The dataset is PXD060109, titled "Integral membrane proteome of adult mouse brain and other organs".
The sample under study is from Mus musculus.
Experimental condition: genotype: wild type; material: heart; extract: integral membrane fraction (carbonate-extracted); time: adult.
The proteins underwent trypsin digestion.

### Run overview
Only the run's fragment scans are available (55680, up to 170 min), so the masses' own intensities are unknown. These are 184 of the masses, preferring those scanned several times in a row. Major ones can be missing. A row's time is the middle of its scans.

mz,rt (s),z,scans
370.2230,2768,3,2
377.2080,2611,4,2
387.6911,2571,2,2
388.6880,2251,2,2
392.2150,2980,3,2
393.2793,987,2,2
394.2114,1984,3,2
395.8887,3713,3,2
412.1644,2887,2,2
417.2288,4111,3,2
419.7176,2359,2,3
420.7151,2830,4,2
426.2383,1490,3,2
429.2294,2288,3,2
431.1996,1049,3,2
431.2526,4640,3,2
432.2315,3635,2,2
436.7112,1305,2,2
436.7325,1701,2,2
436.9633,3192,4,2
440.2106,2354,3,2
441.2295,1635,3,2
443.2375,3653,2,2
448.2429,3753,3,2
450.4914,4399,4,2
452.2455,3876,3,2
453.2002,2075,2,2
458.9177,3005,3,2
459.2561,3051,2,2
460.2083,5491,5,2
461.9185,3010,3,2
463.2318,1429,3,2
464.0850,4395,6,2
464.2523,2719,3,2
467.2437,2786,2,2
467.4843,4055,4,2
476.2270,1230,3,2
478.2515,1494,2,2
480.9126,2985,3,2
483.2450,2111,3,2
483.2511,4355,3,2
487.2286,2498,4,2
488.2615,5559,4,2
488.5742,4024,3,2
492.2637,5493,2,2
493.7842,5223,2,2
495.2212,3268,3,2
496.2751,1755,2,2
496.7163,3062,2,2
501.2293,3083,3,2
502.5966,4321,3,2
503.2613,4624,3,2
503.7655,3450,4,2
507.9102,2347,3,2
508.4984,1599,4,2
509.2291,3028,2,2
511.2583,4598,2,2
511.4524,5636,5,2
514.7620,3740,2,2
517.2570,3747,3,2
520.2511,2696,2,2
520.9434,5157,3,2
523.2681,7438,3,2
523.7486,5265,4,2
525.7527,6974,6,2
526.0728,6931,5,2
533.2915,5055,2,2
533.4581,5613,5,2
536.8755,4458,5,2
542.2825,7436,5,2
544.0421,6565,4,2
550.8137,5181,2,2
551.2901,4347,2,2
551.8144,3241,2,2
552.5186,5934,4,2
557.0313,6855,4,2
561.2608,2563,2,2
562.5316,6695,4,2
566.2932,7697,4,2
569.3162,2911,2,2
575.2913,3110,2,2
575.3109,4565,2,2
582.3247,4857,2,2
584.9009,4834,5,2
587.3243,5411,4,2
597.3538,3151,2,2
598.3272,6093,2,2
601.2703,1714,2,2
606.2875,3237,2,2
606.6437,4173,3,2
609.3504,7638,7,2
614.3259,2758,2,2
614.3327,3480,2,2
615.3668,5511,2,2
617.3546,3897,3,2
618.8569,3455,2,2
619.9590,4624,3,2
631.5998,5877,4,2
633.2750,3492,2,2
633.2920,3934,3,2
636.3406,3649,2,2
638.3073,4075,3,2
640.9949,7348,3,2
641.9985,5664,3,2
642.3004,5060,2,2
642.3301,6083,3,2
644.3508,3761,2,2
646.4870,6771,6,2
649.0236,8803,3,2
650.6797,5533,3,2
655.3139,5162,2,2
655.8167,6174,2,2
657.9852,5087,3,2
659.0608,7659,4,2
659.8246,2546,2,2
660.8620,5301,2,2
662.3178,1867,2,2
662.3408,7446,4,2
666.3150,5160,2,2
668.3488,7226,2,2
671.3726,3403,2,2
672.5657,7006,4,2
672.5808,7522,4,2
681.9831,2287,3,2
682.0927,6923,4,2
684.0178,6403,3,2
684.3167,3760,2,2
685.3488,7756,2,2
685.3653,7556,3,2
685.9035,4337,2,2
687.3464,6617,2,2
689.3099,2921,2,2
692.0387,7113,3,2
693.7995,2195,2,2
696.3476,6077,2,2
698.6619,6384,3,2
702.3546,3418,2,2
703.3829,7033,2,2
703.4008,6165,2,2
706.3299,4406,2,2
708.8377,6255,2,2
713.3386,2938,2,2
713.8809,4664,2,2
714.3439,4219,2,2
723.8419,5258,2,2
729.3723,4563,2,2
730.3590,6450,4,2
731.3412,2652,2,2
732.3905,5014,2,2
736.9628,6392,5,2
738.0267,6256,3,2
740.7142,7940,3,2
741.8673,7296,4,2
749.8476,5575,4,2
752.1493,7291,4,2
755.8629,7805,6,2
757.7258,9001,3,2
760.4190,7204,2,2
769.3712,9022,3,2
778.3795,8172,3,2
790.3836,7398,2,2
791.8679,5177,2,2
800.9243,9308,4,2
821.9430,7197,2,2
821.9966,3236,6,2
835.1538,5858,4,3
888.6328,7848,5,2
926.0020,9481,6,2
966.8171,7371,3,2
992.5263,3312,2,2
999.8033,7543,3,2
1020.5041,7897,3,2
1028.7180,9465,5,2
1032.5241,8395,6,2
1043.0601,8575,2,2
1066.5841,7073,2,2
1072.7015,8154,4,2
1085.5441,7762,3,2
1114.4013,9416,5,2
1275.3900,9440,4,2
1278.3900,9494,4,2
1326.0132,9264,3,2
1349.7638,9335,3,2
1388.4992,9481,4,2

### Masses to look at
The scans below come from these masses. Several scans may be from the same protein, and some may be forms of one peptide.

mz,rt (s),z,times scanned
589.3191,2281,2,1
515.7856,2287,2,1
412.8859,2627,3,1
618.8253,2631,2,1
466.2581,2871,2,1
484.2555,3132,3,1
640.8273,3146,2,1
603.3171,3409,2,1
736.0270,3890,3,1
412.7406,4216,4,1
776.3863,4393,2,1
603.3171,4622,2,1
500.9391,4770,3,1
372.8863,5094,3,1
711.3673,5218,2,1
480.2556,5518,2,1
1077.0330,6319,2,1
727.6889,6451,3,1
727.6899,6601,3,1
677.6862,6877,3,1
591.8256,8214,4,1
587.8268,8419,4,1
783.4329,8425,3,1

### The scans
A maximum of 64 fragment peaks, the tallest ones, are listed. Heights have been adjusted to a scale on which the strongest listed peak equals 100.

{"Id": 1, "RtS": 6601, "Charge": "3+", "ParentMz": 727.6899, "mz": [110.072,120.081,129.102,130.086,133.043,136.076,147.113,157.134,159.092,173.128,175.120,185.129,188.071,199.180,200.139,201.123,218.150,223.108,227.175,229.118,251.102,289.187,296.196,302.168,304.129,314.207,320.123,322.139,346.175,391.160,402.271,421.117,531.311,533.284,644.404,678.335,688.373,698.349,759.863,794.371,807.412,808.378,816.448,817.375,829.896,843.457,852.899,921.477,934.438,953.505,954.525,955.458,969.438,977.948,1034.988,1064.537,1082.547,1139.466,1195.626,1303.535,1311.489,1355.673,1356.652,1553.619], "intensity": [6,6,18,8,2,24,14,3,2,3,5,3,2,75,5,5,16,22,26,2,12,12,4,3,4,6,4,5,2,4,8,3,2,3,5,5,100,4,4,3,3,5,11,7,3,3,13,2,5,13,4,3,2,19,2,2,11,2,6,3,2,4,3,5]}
Peak identities:
mz,ion
147.11,y1+
218.15,y2+
289.19,y3+
402.27,y4+
531.31,y5+
644.40,y6+
816.45,y8+
953.51,y9+
1082.55,y10+
1195.63,y11+
1355.67,y12+
678.34,y12++
759.86,y13++
817.38,y14++
852.90,y15++
934.44,y16++
977.95,y17++
227.18,b2+
314.21,b3+
129.10,y1-H2O+
130.09,y1-NH3+
200.14,y2-H2O+
201.12,y2-NH3+
1064.54,y10-H2O+
969.44,y17-NH3++
296.20,b3-H2O+
808.38,b7-H2O+
199.18,a2+
157.13,int. LA-CO
185.13,int. LA
223.11,int. SY-CO
229.12,int. DL
251.10,int. SY
304.13,int. SYA-H2O
322.14,int. SYA
110.07,imm H
133.04,imm C(cam)
136.08,imm Y
Top candidate: LLSYAS[+27.9949]YC[+57.0215]IEHGDLELAAK
Estimated probability: 0.90
Alternatives: n/a

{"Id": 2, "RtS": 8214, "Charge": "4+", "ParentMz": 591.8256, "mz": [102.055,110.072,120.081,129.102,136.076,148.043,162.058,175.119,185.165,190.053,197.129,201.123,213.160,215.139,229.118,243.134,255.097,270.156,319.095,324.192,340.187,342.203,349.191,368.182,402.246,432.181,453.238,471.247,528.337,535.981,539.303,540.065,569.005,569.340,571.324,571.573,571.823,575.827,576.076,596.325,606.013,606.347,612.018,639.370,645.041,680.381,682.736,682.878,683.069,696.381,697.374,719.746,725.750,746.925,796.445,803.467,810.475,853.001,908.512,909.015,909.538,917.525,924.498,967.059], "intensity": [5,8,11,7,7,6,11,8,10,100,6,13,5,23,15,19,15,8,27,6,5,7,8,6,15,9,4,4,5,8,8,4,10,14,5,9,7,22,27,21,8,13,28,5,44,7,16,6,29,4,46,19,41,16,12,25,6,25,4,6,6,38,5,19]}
Peak identities:
mz,ion
175.12,y1+
402.25,y4+
539.30,y5+
270.16,y5++
596.33,y6+
697.37,y7+
349.19,y7++
796.45,y8+
924.50,y9+
682.88,y13++
746.93,y14++
803.47,y15++
535.98,y15+++
853.00,y16++
569.01,y16+++
917.53,y17++
612.02,y17+++
967.06,y18++
645.04,y18+++
682.74,y19+++
725.75,y20+++
190.05,b1+
319.10,b2+
432.18,b3+
340.19,y7-H2O++
908.51,y17-H2O++
909.02,y17-NH3++
255.10,b2-CH4SO+
368.18,b3-CH4SO+
162.06,a1+
575.83,parent-CH4SO++++
185.17,int. LV-CO
201.12,int. VT
213.16,int. LV
215.14,int. EL-CO
229.12,int. VE
243.13,int. EL
324.19,int. ELV-H2O
342.20,int. ELV
471.25,int. ELVE
102.06,imm E
110.07,imm H
569.34,y16+++ isotope
576.08,parent-CH4SO++++ isotope
683.07,y19+++ isotope
Top candidate: [+42.0106]-M[+15.9949]ELVEVLKRGVQQVTGHGGLR
Estimated probability: 0.99
Alternatives: n/a

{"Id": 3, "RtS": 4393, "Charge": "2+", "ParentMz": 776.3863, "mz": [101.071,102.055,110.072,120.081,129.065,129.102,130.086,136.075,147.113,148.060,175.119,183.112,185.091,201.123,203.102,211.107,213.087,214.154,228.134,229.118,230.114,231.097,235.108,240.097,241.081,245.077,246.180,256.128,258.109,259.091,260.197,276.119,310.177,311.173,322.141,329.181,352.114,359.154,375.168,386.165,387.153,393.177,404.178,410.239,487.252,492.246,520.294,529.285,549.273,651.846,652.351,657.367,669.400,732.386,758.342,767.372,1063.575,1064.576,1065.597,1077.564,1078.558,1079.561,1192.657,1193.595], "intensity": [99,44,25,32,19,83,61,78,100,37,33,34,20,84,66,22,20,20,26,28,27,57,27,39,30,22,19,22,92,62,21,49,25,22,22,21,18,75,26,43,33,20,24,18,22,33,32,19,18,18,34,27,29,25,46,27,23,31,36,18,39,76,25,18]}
Peak identities:
mz,ion
148.06,y1+
276.12,y2+
404.18,y3+
235.11,b2+
322.14,b3+
393.18,b4+
492.25,b5+
549.27,b6+
258.11,y2-H2O+
259.09,y2-NH3+
386.17,y3-H2O+
387.15,y3-NH3+
375.17,b4-H2O+
228.13,int. AVG
230.11,int. ASA
311.17,int. TQV-H2O
329.18,int. TQV
101.07,imm Q
102.06,imm E
136.08,imm Y
Top candidate: YASAVGIGTTQVQQE
Estimated probability: 0.99
Alternatives: n/a

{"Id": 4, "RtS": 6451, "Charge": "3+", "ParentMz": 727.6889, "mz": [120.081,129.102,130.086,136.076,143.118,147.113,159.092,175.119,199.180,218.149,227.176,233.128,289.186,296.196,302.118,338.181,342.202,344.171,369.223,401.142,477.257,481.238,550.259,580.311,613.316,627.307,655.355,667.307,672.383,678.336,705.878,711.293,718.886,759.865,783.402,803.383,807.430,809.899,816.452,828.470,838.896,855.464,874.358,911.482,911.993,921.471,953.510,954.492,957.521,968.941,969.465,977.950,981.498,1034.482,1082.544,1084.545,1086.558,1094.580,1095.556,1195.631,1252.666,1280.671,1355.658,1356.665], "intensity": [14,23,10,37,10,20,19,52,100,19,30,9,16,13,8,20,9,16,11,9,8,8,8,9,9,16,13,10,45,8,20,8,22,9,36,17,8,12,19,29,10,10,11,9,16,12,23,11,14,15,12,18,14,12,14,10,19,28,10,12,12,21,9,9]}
The same precursor as scan 1, but 2 min earlier. A modification may sit on another residue here, which would move the fragments between the two sites. Recurring here: that scan's y8+, y9+, y10+, y11+, y12+, y12++, y13++ and y17++.
Peak identities:
mz,ion
147.11,y1+
218.15,y2+
289.19,y3+
816.45,y8+
953.51,y9+
477.26,y9++
1082.54,y10+
1195.63,y11+
1355.66,y12+
678.34,y12++
759.87,y13++
803.38,y14++
838.90,y15++
977.95,y17++
1034.48,y18++
227.18,b2+
342.20,b3+
129.10,y1-H2O+
130.09,y1-NH3+
968.94,y17-H2O++
199.18,a2+
136.08,imm Y
1356.67,y12+ isotope
Top candidate: LLS[+27.9949]YASYC[+57.0215]IEHGDLELAAK
Estimated probability: 0.85
Alternatives: n/a

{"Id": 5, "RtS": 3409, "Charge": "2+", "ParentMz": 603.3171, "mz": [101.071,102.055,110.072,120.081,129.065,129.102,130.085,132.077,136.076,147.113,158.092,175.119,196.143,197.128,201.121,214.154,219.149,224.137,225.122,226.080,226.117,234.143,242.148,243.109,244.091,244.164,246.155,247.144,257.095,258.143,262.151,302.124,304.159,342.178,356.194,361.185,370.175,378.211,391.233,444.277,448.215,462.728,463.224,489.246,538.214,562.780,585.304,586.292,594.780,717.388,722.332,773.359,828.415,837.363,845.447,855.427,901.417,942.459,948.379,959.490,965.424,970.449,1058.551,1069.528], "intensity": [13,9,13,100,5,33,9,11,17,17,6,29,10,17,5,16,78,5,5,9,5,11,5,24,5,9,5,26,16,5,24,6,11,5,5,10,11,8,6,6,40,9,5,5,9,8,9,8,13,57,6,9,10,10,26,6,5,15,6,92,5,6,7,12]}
Peak identities:
mz,ion
175.12,y1+
262.15,y2+
448.22,y4+
717.39,y6+
845.45,y7+
959.49,y8+
1058.55,y9+
247.14,b2+
361.19,b3+
489.25,b4+
158.09,y1-NH3+
586.29,y5-H2O+
828.42,y7-NH3+
942.46,y8-NH3+
585.30,b5-NH3+
219.15,a2+
214.15,int. QL-CO
242.15,int. QL
243.11,int. NQ
342.18,int. VNQ
356.19,int. NQL
101.07,imm Q
102.06,imm E
120.08,imm F
Top candidate: FVNQLK[+27.9949]GESR
Estimated probability: 0.90
Alternatives: n/a

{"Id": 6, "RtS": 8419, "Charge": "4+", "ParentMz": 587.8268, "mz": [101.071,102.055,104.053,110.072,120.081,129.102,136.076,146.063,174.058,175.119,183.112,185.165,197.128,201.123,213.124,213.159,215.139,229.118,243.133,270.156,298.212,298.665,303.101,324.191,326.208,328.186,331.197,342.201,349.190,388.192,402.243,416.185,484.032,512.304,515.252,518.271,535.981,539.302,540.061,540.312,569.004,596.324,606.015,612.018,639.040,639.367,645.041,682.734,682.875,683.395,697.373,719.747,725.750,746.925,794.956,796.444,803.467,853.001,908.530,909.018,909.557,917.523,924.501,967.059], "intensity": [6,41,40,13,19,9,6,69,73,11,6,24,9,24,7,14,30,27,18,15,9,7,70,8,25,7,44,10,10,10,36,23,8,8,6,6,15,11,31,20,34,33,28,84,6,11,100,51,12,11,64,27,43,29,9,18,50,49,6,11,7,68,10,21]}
Against scan 2, this peptide measures about 16.00 Da lighter. Shared peaks include that scan's y16++, y16+++, y17++, y17+++, y18++, y18+++, y19+++ and y20+++. Moved by the same mass: scan 2's b1+ to 174.06, b2+ to 303.10, b3+ to 416.19.
Peak identities:
mz,ion
175.12,y1+
402.24,y4+
539.30,y5+
270.16,y5++
596.32,y6+
298.67,y6++
697.37,y7+
349.19,y7++
796.44,y8+
924.50,y9+
682.88,y13++
746.93,y14++
803.47,y15++
535.98,y15+++
853.00,y16++
569.00,y16+++
917.52,y17++
612.02,y17+++
967.06,y18++
645.04,y18+++
484.03,y18++++
682.73,y19+++
512.30,y19++++
725.75,y20+++
174.06,b1+
303.10,b2+
416.19,b3+
515.25,b4+
518.27,y10-NH3++
794.96,y15-NH3++
909.02,y17-NH3++
146.06,a1+
388.19,a3+
183.11,int. VT-H2O
185.17,int. LV-CO
201.12,int. VT
213.16,int. LV
215.14,int. EL-CO
229.12,int. VE
243.13,int. EL
324.19,int. ELV-H2O
328.19,int. VEV
342.20,int. ELV
101.07,imm Q
102.06,imm E
104.05,imm M
110.07,imm H
Top candidate: [+42.0106]-MELVEVLKRGVQQVTGHGGLR
Estimated probability: 0.99
Alternatives: n/a

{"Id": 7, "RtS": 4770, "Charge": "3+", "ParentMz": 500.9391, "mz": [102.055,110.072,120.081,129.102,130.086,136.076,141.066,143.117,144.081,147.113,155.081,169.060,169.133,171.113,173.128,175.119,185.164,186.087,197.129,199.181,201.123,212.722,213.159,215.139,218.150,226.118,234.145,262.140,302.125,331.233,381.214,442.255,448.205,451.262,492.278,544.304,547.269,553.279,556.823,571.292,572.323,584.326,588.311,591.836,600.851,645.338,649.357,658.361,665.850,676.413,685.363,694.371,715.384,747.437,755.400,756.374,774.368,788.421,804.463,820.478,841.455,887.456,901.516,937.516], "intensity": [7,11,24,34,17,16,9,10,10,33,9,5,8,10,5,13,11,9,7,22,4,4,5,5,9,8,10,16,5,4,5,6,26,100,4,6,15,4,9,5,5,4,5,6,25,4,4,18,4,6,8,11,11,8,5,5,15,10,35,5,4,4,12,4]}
Peak identities:
mz,ion
147.11,y1+
262.14,y2+
448.21,y4+
547.27,y5+
544.30,y10++
600.85,y11++
658.36,y12++
715.38,y13++
186.09,b2+
841.46,b8+
129.10,y1-H2O+
130.09,y1-NH3+
591.84,y11-H2O++
649.36,y12-H2O++
169.06,b2-NH3+
553.28,b5-NH3+
937.52,b9-NH3+
102.06,imm E
Top candidate: ANDIRIGTLVGEDK
Estimated probability: 0.99
Alternatives: n/a
Likely also present: VPGATMLLAK [z=2] - b2+ 197.13, y2+ 218.15, y3+ 331.23, y7+ 747.44, y8+ 804.46, y9+ 901.52

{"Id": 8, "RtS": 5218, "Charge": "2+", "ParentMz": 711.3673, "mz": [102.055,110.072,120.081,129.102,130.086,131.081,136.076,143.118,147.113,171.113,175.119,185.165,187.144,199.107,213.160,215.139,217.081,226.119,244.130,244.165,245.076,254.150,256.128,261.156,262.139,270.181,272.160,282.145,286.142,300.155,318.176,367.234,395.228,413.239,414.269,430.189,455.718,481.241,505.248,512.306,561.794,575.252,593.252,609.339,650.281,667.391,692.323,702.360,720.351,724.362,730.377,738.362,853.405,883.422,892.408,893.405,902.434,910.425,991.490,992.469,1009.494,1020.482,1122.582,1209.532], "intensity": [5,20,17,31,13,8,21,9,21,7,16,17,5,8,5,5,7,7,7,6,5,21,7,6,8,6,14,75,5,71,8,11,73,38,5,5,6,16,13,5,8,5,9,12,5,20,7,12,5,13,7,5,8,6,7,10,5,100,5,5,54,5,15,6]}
Peak identities:
mz,ion
147.11,y1+
261.16,y2+
318.18,y3+
481.24,y4+
609.34,y5+
724.36,y6+
853.41,y7+
910.43,y8+
455.72,y8++
1009.49,y9+
505.25,y9++
1122.58,y10+
561.79,y10++
199.11,b2+
300.16,b3+
413.24,b4+
512.31,b5+
129.10,y1-H2O+
130.09,y1-NH3+
244.13,y2-NH3+
892.41,y8-H2O+
893.41,y8-NH3+
991.49,y9-H2O+
992.47,y9-NH3+
282.15,b3-H2O+
395.23,b4-H2O+
171.11,a2+
272.16,a3+
702.36,parent-H2O++
185.17,int. LV-CO
187.14,int. TL-CO
213.16,int. LV
215.14,int. TL
217.08,int. ED-CO
245.08,int. ED
270.18,int. LVG
286.14,int. VGE
102.06,imm E
136.08,imm Y
Top candidate: [+27.9949]-IGTLVGEDKYGNK
Estimated probability: 0.90
Alternatives: n/a

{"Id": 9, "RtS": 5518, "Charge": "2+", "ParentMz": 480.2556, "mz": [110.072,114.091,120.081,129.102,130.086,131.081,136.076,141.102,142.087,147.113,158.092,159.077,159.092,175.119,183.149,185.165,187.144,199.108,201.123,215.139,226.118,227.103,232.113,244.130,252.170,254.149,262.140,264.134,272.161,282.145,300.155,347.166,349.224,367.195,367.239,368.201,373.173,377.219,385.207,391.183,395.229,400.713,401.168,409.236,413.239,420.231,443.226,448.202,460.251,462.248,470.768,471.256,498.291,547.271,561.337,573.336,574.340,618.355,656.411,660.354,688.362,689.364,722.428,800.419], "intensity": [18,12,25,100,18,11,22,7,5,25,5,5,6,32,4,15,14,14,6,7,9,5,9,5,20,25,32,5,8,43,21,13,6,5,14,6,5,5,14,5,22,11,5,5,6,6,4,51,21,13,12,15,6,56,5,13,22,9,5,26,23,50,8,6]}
Against scan 8, this peptide measures about 462.22 Da lighter. Shared peaks include scan 8's b2+, b3+, b4+ and y1+. Shifted by that mass: that scan's y6+ to 262.14 (y2+ here), y7+ to 391.18 (y3+ here), y8+ to 448.20 (y4+ here), y9+ to 547.27 (y5+ here), y10+ to 660.35 (y6+ here).
Peak identities:
mz,ion
147.11,y1+
262.14,y2+
391.18,y3+
448.20,y4+
547.27,y5+
660.35,y6+
142.09,b1+
199.11,b2+
300.16,b3+
413.24,b4+
129.10,y1-H2O+
130.09,y1-NH3+
244.13,y2-H2O+
373.17,y3-H2O+
800.42,y8-H2O+
400.71,y8-H2O++
282.15,b3-H2O+
395.23,b4-H2O+
114.09,a1+
272.16,a3+
401.17,int. VGED
Top candidate: [+27.9949]-IGTLVGEDK
Estimated probability: 0.90
Alternatives: n/a

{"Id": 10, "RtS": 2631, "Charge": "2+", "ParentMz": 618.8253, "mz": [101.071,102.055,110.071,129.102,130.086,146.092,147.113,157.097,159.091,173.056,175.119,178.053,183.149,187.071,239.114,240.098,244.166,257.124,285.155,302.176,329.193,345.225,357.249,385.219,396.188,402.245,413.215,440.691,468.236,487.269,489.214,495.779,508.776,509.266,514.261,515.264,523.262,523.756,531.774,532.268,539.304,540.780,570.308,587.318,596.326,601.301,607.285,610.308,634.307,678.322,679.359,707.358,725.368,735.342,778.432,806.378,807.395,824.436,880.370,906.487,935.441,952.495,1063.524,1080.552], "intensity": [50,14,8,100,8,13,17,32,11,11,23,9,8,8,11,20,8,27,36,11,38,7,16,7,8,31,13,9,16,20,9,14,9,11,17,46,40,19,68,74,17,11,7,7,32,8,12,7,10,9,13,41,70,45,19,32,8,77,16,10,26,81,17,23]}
Relative to scan 6, this peptide measures about 1111.64 Da lighter. Shared peaks include scan 6's y1+, y4+, y5+ and y6+.
Peak identities:
mz,ion
175.12,y1+
345.23,y3+
402.25,y4+
539.30,y5+
596.33,y6+
725.37,y7+
824.44,y8+
952.50,y9+
1080.55,y10+
540.78,y10++
157.10,b2+
285.16,b3+
413.22,b4+
531.77,b11++
385.22,y4-NH3+
707.36,y7-H2O+
468.24,y9-NH3++
1063.52,y10-NH3+
532.27,y10-NH3++
396.19,b4-NH3+
523.26,b11-NH3++
129.10,a2+
610.31,parent-NH3++
187.07,int. T[+27.9949]G
257.12,int. QQ
101.07,imm Q
110.07,imm H
Top candidate: GVQQVT[+27.9949]GHGGLR
Estimated probability: 0.90
Alternatives: n/a

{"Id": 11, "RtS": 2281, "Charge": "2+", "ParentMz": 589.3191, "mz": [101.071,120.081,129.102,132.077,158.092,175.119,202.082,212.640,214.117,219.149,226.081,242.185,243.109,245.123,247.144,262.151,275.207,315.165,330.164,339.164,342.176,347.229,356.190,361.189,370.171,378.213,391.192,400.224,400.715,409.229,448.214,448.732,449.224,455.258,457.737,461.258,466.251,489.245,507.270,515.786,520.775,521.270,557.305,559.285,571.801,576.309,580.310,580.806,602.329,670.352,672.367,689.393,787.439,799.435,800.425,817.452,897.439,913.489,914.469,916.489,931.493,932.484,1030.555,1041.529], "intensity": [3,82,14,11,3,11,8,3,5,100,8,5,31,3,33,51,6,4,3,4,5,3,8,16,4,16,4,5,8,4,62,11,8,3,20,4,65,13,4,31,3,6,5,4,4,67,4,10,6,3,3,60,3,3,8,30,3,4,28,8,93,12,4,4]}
Compared with scan 5, the neutral mass is about 28.00 Da lighter. Shared peaks include scan 5's b2+, b3+, b4+, y1+, y2+ and y4+. Moved by the same mass: that scan's y6+ to 689.39, y7+ to 817.45, y8+ to 931.49, y9+ to 1030.56.
Peak identities:
mz,ion
175.12,y1+
262.15,y2+
391.19,y3+
448.21,y4+
576.31,y5+
689.39,y6+
817.45,y7+
409.23,y7++
931.49,y8+
466.25,y8++
1030.56,y9+
515.79,y9++
247.14,b2+
361.19,b3+
489.25,b4+
602.33,b5+
787.44,b7+
916.49,b8+
158.09,y1-NH3+
245.12,y2-NH3+
559.29,y5-NH3+
672.37,y6-NH3+
799.44,y7-H2O+
800.43,y7-NH3+
400.22,y7-H2O++
400.72,y7-NH3++
913.49,y8-H2O+
914.47,y8-NH3+
457.74,y8-NH3++
507.27,y9-NH3++
219.15,a2+
580.31,parent-H2O++
580.81,parent-NH3++
214.12,int. VN
242.19,int. LK
243.11,int. NQ
315.17,int. KGE
342.18,int. VNQ
356.19,int. NQL
455.26,int. VNQL
101.07,imm Q
120.08,imm F
Top candidate: FVNQLKGESR
Estimated probability: 0.99
Alternatives: n/a

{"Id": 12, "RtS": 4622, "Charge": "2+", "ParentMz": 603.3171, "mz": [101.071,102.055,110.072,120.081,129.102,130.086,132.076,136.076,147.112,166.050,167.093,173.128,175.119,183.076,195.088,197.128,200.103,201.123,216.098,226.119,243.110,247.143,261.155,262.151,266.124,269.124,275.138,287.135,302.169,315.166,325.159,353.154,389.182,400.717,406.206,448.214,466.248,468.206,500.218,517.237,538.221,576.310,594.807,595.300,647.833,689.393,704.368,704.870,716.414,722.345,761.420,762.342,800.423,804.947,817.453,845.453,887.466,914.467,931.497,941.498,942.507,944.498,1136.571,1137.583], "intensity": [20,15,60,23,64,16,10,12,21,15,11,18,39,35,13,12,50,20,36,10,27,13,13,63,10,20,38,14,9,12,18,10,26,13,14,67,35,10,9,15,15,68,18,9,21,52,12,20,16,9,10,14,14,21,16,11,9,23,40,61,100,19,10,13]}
The same precursor as scan 5, but 20 min later. A modification may sit on another residue here, which would move the fragments between the two sites. Recurring here: scan 5's y1+, y2+ and y4+.
Peak identities:
mz,ion
175.12,y1+
262.15,y2+
448.21,y4+
576.31,y5+
689.39,y6+
817.45,y7+
931.50,y8+
466.25,y8++
275.14,b2+
389.18,b3+
517.24,b4+
800.42,y7-NH3+
400.72,y7-NH3++
914.47,y8-NH3+
500.22,b4-NH3+
247.14,a2+
594.81,parent-NH3++
315.17,int. KGE
101.07,imm Q
102.06,imm E
120.08,imm F
Top candidate: [+27.9949]-FVNQLKGESR
Estimated probability: 0.65
Alternatives: n/a

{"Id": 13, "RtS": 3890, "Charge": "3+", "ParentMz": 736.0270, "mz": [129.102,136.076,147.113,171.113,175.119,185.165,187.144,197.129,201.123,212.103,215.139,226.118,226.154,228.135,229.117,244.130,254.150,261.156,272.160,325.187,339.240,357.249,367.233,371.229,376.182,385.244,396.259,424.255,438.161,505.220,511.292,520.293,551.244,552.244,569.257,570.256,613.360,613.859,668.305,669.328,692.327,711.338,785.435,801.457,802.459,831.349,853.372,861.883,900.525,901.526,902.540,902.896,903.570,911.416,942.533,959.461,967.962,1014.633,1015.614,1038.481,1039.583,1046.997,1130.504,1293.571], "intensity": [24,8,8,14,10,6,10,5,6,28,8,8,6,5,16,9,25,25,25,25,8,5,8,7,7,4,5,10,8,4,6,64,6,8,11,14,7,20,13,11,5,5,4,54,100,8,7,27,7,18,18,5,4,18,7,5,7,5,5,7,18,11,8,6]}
Peak identities:
mz,ion
147.11,y1+
261.16,y2+
376.18,y3+
505.22,y4+
831.35,y6+
1130.50,y9+
1293.57,y10+
711.34,y11++
861.88,y14++
911.42,y15++
967.96,y16++
1047.00,y18++
171.11,b2+
272.16,b3+
385.24,b4+
129.10,y1-H2O+
244.13,y2-NH3+
853.37,y14-NH3++
902.90,y15-NH3++
1038.48,y18-NH3++
254.15,b3-H2O+
367.23,b4-H2O+
357.25,a4+
371.23,int. GTLV
136.08,imm Y
Top candidate: IGTLVGEDKYGNKYYEDNK
Estimated probability: 0.99
Alternatives: n/a

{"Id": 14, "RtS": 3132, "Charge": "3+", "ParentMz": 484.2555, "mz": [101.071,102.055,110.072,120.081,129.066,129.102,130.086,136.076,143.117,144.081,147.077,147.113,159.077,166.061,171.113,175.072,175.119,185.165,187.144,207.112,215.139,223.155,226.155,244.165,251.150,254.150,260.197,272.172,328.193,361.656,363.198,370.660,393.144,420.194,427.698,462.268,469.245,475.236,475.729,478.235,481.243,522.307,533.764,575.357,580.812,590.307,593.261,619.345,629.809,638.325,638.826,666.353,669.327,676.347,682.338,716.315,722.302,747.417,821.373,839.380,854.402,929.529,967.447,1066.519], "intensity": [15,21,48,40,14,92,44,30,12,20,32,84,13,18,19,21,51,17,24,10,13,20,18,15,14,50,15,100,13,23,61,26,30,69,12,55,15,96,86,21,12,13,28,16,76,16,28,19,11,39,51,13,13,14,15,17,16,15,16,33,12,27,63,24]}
Relative to scan 13, this peptide measures about 755.31 Da lighter. Recurring here: that scan's b2+ and y1+. Shifted by that mass, divided by the ion's charge: scan 13's y15++ to 533.76 (y9++ here), y16++ to 590.31 (y10++ here), y18++ to 669.33 (y12++ here).
Peak identities:
mz,ion
147.11,y1+
481.24,y4+
666.35,y5+
967.45,y8+
1066.52,y9+
533.76,y9++
590.31,y10++
669.33,y12++
171.11,b2+
129.10,y1-H2O+
130.09,y1-NH3+
254.15,b3-H2O+
143.12,a2+
244.17,a3+
593.26,int. EDK[+57.0215]Y
102.06,imm E
136.08,imm Y
Top candidate: IGTLVGEDK[+57.0215]YGNK
Estimated probability: 0.85
Alternatives: n/a

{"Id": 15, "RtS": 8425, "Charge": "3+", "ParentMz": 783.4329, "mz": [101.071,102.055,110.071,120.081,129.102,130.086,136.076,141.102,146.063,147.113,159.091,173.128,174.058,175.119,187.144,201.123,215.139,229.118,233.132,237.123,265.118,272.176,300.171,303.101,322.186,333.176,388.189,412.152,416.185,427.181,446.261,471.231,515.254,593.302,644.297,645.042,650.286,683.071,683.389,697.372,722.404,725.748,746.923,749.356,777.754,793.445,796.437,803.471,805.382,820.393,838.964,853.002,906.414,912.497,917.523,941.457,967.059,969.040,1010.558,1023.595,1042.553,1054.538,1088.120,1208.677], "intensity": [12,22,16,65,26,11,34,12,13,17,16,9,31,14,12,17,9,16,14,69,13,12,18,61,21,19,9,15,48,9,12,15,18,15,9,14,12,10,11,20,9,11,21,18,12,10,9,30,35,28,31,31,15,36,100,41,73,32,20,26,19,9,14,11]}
Same neutral mass as scan 6, at another charge and at about the same time. Recurring here: scan 6's y8+, y14++, y15++, y16++, y17++, y18++, y18+++ and y20+++.
Peak identities:
mz,ion
175.12,y1+
697.37,y7+
796.44,y8+
746.92,y14++
803.47,y15++
853.00,y16++
917.52,y17++
967.06,y18++
645.04,y18+++
1023.60,y19++
1088.12,y20++
725.75,y20+++
174.06,b1+
303.10,b2+
416.19,b3+
515.25,b4+
644.30,b5+
146.06,a1+
388.19,a3+
777.75,parent-NH3+++
101.07,imm Q
102.06,imm E
110.07,imm H
Top candidate: [+42.0106]-MELVEVLKRGVQQVTGHGGLR
Estimated probability: 0.99
Alternatives: n/a

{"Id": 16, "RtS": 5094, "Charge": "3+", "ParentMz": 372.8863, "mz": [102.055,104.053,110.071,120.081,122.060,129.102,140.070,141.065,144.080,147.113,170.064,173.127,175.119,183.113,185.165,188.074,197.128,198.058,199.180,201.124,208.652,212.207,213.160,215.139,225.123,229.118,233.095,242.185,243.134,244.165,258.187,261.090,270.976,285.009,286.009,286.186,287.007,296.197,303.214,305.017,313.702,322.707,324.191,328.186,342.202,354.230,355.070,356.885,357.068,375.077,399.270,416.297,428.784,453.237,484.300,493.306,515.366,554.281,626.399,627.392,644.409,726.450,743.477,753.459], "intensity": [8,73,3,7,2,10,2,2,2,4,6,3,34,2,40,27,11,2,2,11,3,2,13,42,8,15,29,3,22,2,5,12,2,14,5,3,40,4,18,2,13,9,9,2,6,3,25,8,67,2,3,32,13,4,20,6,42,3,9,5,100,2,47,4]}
Peak identities:
mz,ion
175.12,y1+
303.21,y2+
416.30,y3+
208.65,y3++
515.37,y4+
258.19,y4++
644.41,y5+
322.71,y5++
743.48,y6+
428.78,y7++
493.31,y8++
261.09,b2+
286.19,y2-NH3+
399.27,y3-NH3+
626.40,y5-H2O+
313.70,y5-H2O++
726.45,y6-NH3+
484.30,y8-H2O++
233.10,a2+
185.17,int. LV-CO
201.12,int. VE-CO
213.16,int. LV
215.14,int. EL-CO
225.12,int. EL-H2O
229.12,int. VE
242.19,int. LK
243.13,int. EL
324.19,int. ELV-H2O
328.19,int. VEV
342.20,int. ELV
102.06,imm E
104.05,imm M
Top candidate: MELVEVLKR
Estimated probability: 0.99
Alternatives: n/a

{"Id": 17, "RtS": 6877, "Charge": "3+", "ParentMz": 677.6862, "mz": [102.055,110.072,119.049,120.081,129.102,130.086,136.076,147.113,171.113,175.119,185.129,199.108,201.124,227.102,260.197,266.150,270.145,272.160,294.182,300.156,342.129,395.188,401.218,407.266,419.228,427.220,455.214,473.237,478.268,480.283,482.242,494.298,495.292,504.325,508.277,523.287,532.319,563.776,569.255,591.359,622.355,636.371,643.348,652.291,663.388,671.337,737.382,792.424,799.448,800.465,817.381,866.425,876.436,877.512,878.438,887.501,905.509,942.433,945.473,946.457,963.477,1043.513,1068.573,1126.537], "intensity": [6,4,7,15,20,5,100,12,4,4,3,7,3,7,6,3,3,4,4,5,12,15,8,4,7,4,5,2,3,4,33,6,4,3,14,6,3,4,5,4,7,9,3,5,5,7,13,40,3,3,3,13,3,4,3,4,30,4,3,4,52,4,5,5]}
Peak identities:
mz,ion
147.11,y1+
294.18,y2+
622.36,y5+
737.38,y6+
866.43,y7+
963.48,y8+
482.24,y8++
1126.54,y9+
563.78,y9++
270.15,b2+
495.29,b4+
663.39,b6+
792.42,b7+
905.51,b8+
1068.57,b9+
129.10,y1-H2O+
130.09,y1-NH3+
945.47,y8-H2O+
946.46,y8-NH3+
473.24,y8-H2O++
478.27,b4-NH3+
887.50,b8-H2O+
877.51,a8+
199.11,int. PE-CO
227.10,int. PE
266.15,int. PPA
342.13,int. PED
455.21,int. PEDI
508.28,int. PPAEL
569.26,int. PEDIN
671.34,int. PPAELY
102.06,imm E
120.08,imm F
136.08,imm Y
Top candidate: [+27.9949]-QLKPPAELYPEDINTFK
Estimated probability: 0.90
Alternatives: n/a

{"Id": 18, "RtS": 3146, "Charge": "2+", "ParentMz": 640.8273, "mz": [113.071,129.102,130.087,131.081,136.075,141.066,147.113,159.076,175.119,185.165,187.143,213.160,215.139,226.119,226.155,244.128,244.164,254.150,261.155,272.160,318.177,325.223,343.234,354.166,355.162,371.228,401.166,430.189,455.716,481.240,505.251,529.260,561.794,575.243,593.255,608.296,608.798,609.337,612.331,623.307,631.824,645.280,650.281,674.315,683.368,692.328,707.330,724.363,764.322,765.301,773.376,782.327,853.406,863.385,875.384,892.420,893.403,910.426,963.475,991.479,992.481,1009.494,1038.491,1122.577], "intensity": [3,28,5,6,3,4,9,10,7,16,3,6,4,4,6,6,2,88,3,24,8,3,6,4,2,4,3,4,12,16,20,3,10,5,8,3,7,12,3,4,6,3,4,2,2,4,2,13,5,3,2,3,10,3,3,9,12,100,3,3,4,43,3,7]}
Relative to scan 14, the neutral mass is about 170.10 Da lighter. The peaks in common include scan 14's y1+ and y4+. Shifted by that mass, divided by the ion's charge: scan 14's y10++ to 505.25 (y9++ here).
Peak identities:
mz,ion
147.11,y1+
261.16,y2+
318.18,y3+
481.24,y4+
609.34,y5+
724.36,y6+
853.41,y7+
910.43,y8+
455.72,y8++
1009.49,y9+
505.25,y9++
1122.58,y10+
561.79,y10++
159.08,b2+
272.16,b3+
371.23,b4+
963.48,b9+
129.10,y1-H2O+
130.09,y1-NH3+
244.13,y2-NH3+
707.33,y6-NH3+
892.42,y8-H2O+
893.40,y8-NH3+
991.48,y9-H2O+
141.07,b2-H2O+
254.15,b3-H2O+
131.08,a2+
244.16,a3+
343.23,a4+
631.82,parent-H2O++
185.17,int. LV-CO
187.14,int. TL-CO
213.16,int. LV
215.14,int. TL
401.17,int. VGED
136.08,imm Y
Top candidate: GTLVGEDKYGNK
Estimated probability: 0.99
Alternatives: n/a

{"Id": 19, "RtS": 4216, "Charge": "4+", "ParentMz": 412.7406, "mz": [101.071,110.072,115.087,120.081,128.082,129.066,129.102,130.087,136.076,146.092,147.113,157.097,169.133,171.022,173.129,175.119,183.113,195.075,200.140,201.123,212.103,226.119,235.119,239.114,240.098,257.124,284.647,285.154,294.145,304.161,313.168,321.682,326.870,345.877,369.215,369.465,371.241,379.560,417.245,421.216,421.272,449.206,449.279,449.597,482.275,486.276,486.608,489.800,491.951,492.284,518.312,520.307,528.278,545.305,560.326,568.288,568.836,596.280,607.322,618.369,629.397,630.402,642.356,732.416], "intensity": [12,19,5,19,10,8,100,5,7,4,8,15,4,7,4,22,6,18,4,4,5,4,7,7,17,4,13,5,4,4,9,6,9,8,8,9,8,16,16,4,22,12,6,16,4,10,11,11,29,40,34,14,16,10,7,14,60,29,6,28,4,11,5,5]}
Relative to scan 10, this peptide measures about 411.30 Da heavier. The peaks in common include that scan's b2+, b3+ and y1+.
Peak identities:
mz,ion
175.12,y1+
421.27,y8++
489.80,y9++
326.87,y9+++
518.31,y10++
345.88,y10+++
568.84,y11++
379.56,y11+++
618.37,y12++
157.10,b2+
285.15,b3+
491.95,b15+++
560.33,y11-NH3++
129.10,a2+
173.13,int. VT-CO
183.11,int. VT-H2O
201.12,int. VT
257.12,int. QQ
101.07,imm Q
110.07,imm H
492.28,b15+++ isotope
Top candidate: GVQQVTGHGGLRGLLR
Estimated probability: 0.99
Alternatives: n/a

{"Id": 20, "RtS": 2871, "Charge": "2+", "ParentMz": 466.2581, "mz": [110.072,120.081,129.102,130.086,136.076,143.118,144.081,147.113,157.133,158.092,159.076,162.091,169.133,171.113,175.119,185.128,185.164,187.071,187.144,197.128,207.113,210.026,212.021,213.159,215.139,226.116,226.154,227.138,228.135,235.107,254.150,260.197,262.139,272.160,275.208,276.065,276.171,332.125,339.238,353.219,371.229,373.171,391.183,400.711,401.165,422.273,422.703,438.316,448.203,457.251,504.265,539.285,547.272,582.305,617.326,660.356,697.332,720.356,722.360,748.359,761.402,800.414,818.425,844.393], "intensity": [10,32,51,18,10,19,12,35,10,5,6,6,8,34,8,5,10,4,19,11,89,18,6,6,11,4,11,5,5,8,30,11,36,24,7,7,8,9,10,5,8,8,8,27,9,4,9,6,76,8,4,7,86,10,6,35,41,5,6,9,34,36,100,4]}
Relative to scan 9, this peptide measures about 28.00 Da lighter. The peaks in common include that scan's y1+, y2+, y3+, y4+, y5+ and y6+. Moved by the same mass: that scan's b2+ to 171.11, b3+ to 272.16.
Peak identities:
mz,ion
147.11,y1+
262.14,y2+
391.18,y3+
448.20,y4+
547.27,y5+
660.36,y6+
761.40,y7+
818.43,y8+
171.11,b2+
272.16,b3+
129.10,y1-H2O+
130.09,y1-NH3+
373.17,y3-H2O+
800.41,y8-H2O+
400.71,y8-H2O++
254.15,b3-H2O+
143.12,a2+
457.25,parent-H2O++
159.08,int. GT
185.16,int. LV-CO
187.07,int. GE
187.14,int. TL-CO
197.13,int. TL-H2O
213.16,int. LV
215.14,int. TL
371.23,int. GTLV
401.17,int. VGED
Top candidate: IGTLVGEDK
Estimated probability: 0.99
Alternatives: n/a

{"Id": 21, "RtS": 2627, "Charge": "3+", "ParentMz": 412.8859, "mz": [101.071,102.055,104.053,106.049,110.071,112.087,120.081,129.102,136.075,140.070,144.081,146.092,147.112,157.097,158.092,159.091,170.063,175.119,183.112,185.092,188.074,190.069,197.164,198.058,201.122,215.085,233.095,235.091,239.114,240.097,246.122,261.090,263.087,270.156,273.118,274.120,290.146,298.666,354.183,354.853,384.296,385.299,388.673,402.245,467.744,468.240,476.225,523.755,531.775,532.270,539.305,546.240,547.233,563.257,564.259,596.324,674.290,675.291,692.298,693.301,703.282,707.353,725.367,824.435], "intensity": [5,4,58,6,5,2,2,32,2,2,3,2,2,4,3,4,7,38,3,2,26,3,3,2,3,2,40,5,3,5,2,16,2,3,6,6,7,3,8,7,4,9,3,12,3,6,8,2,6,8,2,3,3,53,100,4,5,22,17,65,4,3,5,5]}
Same neutral mass as scan 10, at another charge and at about the same time. Shared peaks include scan 10's b2+, y1+, y4+, y5+, y6+, y7+ and y8+.
Peak identities:
mz,ion
175.12,y1+
402.25,y4+
539.31,y5+
270.16,y5++
596.32,y6+
298.67,y6++
725.37,y7+
824.44,y8+
157.10,b2+
158.09,y1-NH3+
707.35,y7-H2O+
354.18,y7-H2O++
467.74,y9-H2O++
468.24,y9-NH3++
532.27,y10-NH3++
129.10,a2+
101.07,imm Q
110.07,imm H
112.09,imm R-NH3
Top candidate: GVQQVT[+27.9949]GHGGLR
Estimated probability: 0.90
Alternatives: n/a

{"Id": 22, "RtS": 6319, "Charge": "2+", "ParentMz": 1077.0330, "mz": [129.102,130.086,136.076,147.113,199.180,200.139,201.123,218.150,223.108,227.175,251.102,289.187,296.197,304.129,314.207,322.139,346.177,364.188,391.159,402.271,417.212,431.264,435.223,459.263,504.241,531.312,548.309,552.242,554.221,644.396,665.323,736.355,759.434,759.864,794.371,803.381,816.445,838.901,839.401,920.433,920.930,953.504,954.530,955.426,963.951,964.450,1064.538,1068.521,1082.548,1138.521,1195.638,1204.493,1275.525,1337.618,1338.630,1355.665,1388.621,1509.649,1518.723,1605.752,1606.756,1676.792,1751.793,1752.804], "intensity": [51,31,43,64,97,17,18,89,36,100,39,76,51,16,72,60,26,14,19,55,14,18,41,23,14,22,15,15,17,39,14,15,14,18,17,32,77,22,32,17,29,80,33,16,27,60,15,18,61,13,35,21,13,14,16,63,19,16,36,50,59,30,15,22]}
Compared with scan 4, the neutral mass is about 27.99 Da lighter. Recurring here: that scan's y8+, y9+, y10+, y11+, y12+, y13++, y14++ and y15++. Shifted by that mass, divided by the ion's charge: scan 4's b3+ to 314.21, y17++ to 963.95.
Peak identities:
mz,ion
147.11,y1+
218.15,y2+
289.19,y3+
402.27,y4+
531.31,y5+
644.40,y6+
816.45,y8+
953.50,y9+
1082.55,y10+
1195.64,y11+
1355.67,y12+
1518.72,y13+
759.86,y13++
1605.75,y14+
803.38,y14++
1676.79,y15+
838.90,y15++
920.43,y16++
963.95,y17++
227.18,b2+
314.21,b3+
548.31,b5+
1337.62,b11+
1751.79,b15+
129.10,y1-H2O+
130.09,y1-NH3+
200.14,y2-H2O+
201.12,y2-NH3+
1064.54,y10-H2O+
1338.63,y12-NH3+
794.37,y14-H2O++
955.43,y17-NH3++
296.20,b3-H2O+
459.26,b4-H2O+
199.18,a2+
1068.52,parent-NH3++
223.11,int. SY-CO
251.10,int. SY
304.13,int. SYA-H2O
322.14,int. SYA
346.18,int. LSY-H2O
364.19,int. LSY
435.22,int. LSYA
136.08,imm Y
839.40,y15++ isotope
920.93,y16++ isotope
964.45,y17++ isotope
1606.76,y14+ isotope
1752.80,b15+ isotope
Top candidate: LLSYASYC[+57.0215]IEHGDLELAAK
Estimated probability: 0.99
Alternatives: n/a

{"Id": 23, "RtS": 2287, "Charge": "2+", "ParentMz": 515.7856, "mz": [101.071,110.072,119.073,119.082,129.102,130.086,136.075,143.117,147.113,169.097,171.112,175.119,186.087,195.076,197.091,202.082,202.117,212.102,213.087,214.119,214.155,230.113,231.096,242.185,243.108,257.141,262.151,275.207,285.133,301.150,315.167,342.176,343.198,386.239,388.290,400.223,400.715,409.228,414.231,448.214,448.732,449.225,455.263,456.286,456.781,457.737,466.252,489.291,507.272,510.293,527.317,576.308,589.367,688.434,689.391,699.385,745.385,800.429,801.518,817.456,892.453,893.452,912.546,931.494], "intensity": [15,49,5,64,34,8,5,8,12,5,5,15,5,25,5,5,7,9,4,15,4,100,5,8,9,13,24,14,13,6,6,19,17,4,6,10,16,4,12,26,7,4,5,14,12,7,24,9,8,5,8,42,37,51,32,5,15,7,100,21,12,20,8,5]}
Against scan 11, this peptide measures about 147.07 Da lighter. Shared peaks include that scan's y2+, y4+, y5+, y6+, y7+, y7++, y8+ and y8++. Moved by the same mass: that scan's b3+ to 214.12 (b2+ here), b4+ to 342.18 (b3+ here), b5+ to 455.26 (b4+ here).
Peak identities:
mz,ion
175.12,y1+
262.15,y2+
448.21,y4+
576.31,y5+
689.39,y6+
817.46,y7+
409.23,y7++
931.49,y8+
466.25,y8++
214.12,b2+
342.18,b3+
455.26,b4+
800.43,y7-NH3+
400.22,y7-H2O++
400.72,y7-NH3++
457.74,y8-NH3++
197.09,b2-NH3+
507.27,parent-NH3++
315.17,int. KGE
101.07,imm Q
Top candidate: VNQLKGESR
Estimated probability: 0.99
Alternatives: n/a

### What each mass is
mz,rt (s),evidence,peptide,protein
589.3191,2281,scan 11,FVNQLKGESR,Immt
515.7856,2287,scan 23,VNQLKGESR,Immt
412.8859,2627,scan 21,GVQQVT[+27.9949]GHGGLR,Ndufa12
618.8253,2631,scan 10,GVQQVT[+27.9949]GHGGLR,Ndufa12
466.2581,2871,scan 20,IGTLVGEDK,Ndufa12
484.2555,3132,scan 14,IGTLVGEDK[+57.0215]YGNK,Ndufa12
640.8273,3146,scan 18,GTLVGEDKYGNK,Ndufa12
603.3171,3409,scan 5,FVNQLK[+27.9949]GESR,Immt
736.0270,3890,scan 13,IGTLVGEDKYGNKYYEDNK,Ndufa12
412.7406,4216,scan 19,GVQQVTGHGGLRGLLR,Ndufa12
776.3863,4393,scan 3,YASAVGIGTTQVQQE,Immt
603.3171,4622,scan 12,[+27.9949]-FVNQLKGESR (uncertain),"Immt, if the peptide is right"
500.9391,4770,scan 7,ANDIRIGTLVGEDK,Ndufa12
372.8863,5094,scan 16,MELVEVLKR,Ndufa12
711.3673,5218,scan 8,[+27.9949]-IGTLVGEDKYGNK,Ndufa12
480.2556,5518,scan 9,[+27.9949]-IGTLVGEDK,Ndufa12
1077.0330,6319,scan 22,LLSYASYC[+57.0215]IEHGDLELAAK,Immt
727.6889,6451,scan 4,LLS[+27.9949]YASYC[+57.0215]IEHGDLELAAK,Immt
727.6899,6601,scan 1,LLSYAS[+27.9949]YC[+57.0215]IEHGDLELAAK,Immt
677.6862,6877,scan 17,[+27.9949]-QLKPPAELYPEDINTFK,Immt
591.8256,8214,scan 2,[+42.0106]-M[+15.9949]ELVEVLKRGVQQVTGHGGLR,Ndufa12
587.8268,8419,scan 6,[+42.0106]-MELVEVLKRGVQQVTGHGGLR,Ndufa12
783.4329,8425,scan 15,[+42.0106]-MELVEVLKRGVQQVTGHGGLR,Ndufa12

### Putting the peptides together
- Scans 1, 3, 4, 5, 11, 17, 22 and 23: 5 peptides of MICOS complex subunit Mic60 (Immt, Q8CAQ8). These scans cover residues 672-717 and 743-757 of its 757 residues. Scan 12 may belong here too.
- Scans 2, 6, 7, 8, 9, 10, 13, 14, 15, 16, 18, 19, 20 and 21: 9 peptides of NADH dehydrogenase [ubiquinone] 1 alpha subcomplex subunit 12 (Ndufa12, Q7TMF3). These scans cover residues 1-25 and 30-53 of its 145 residues.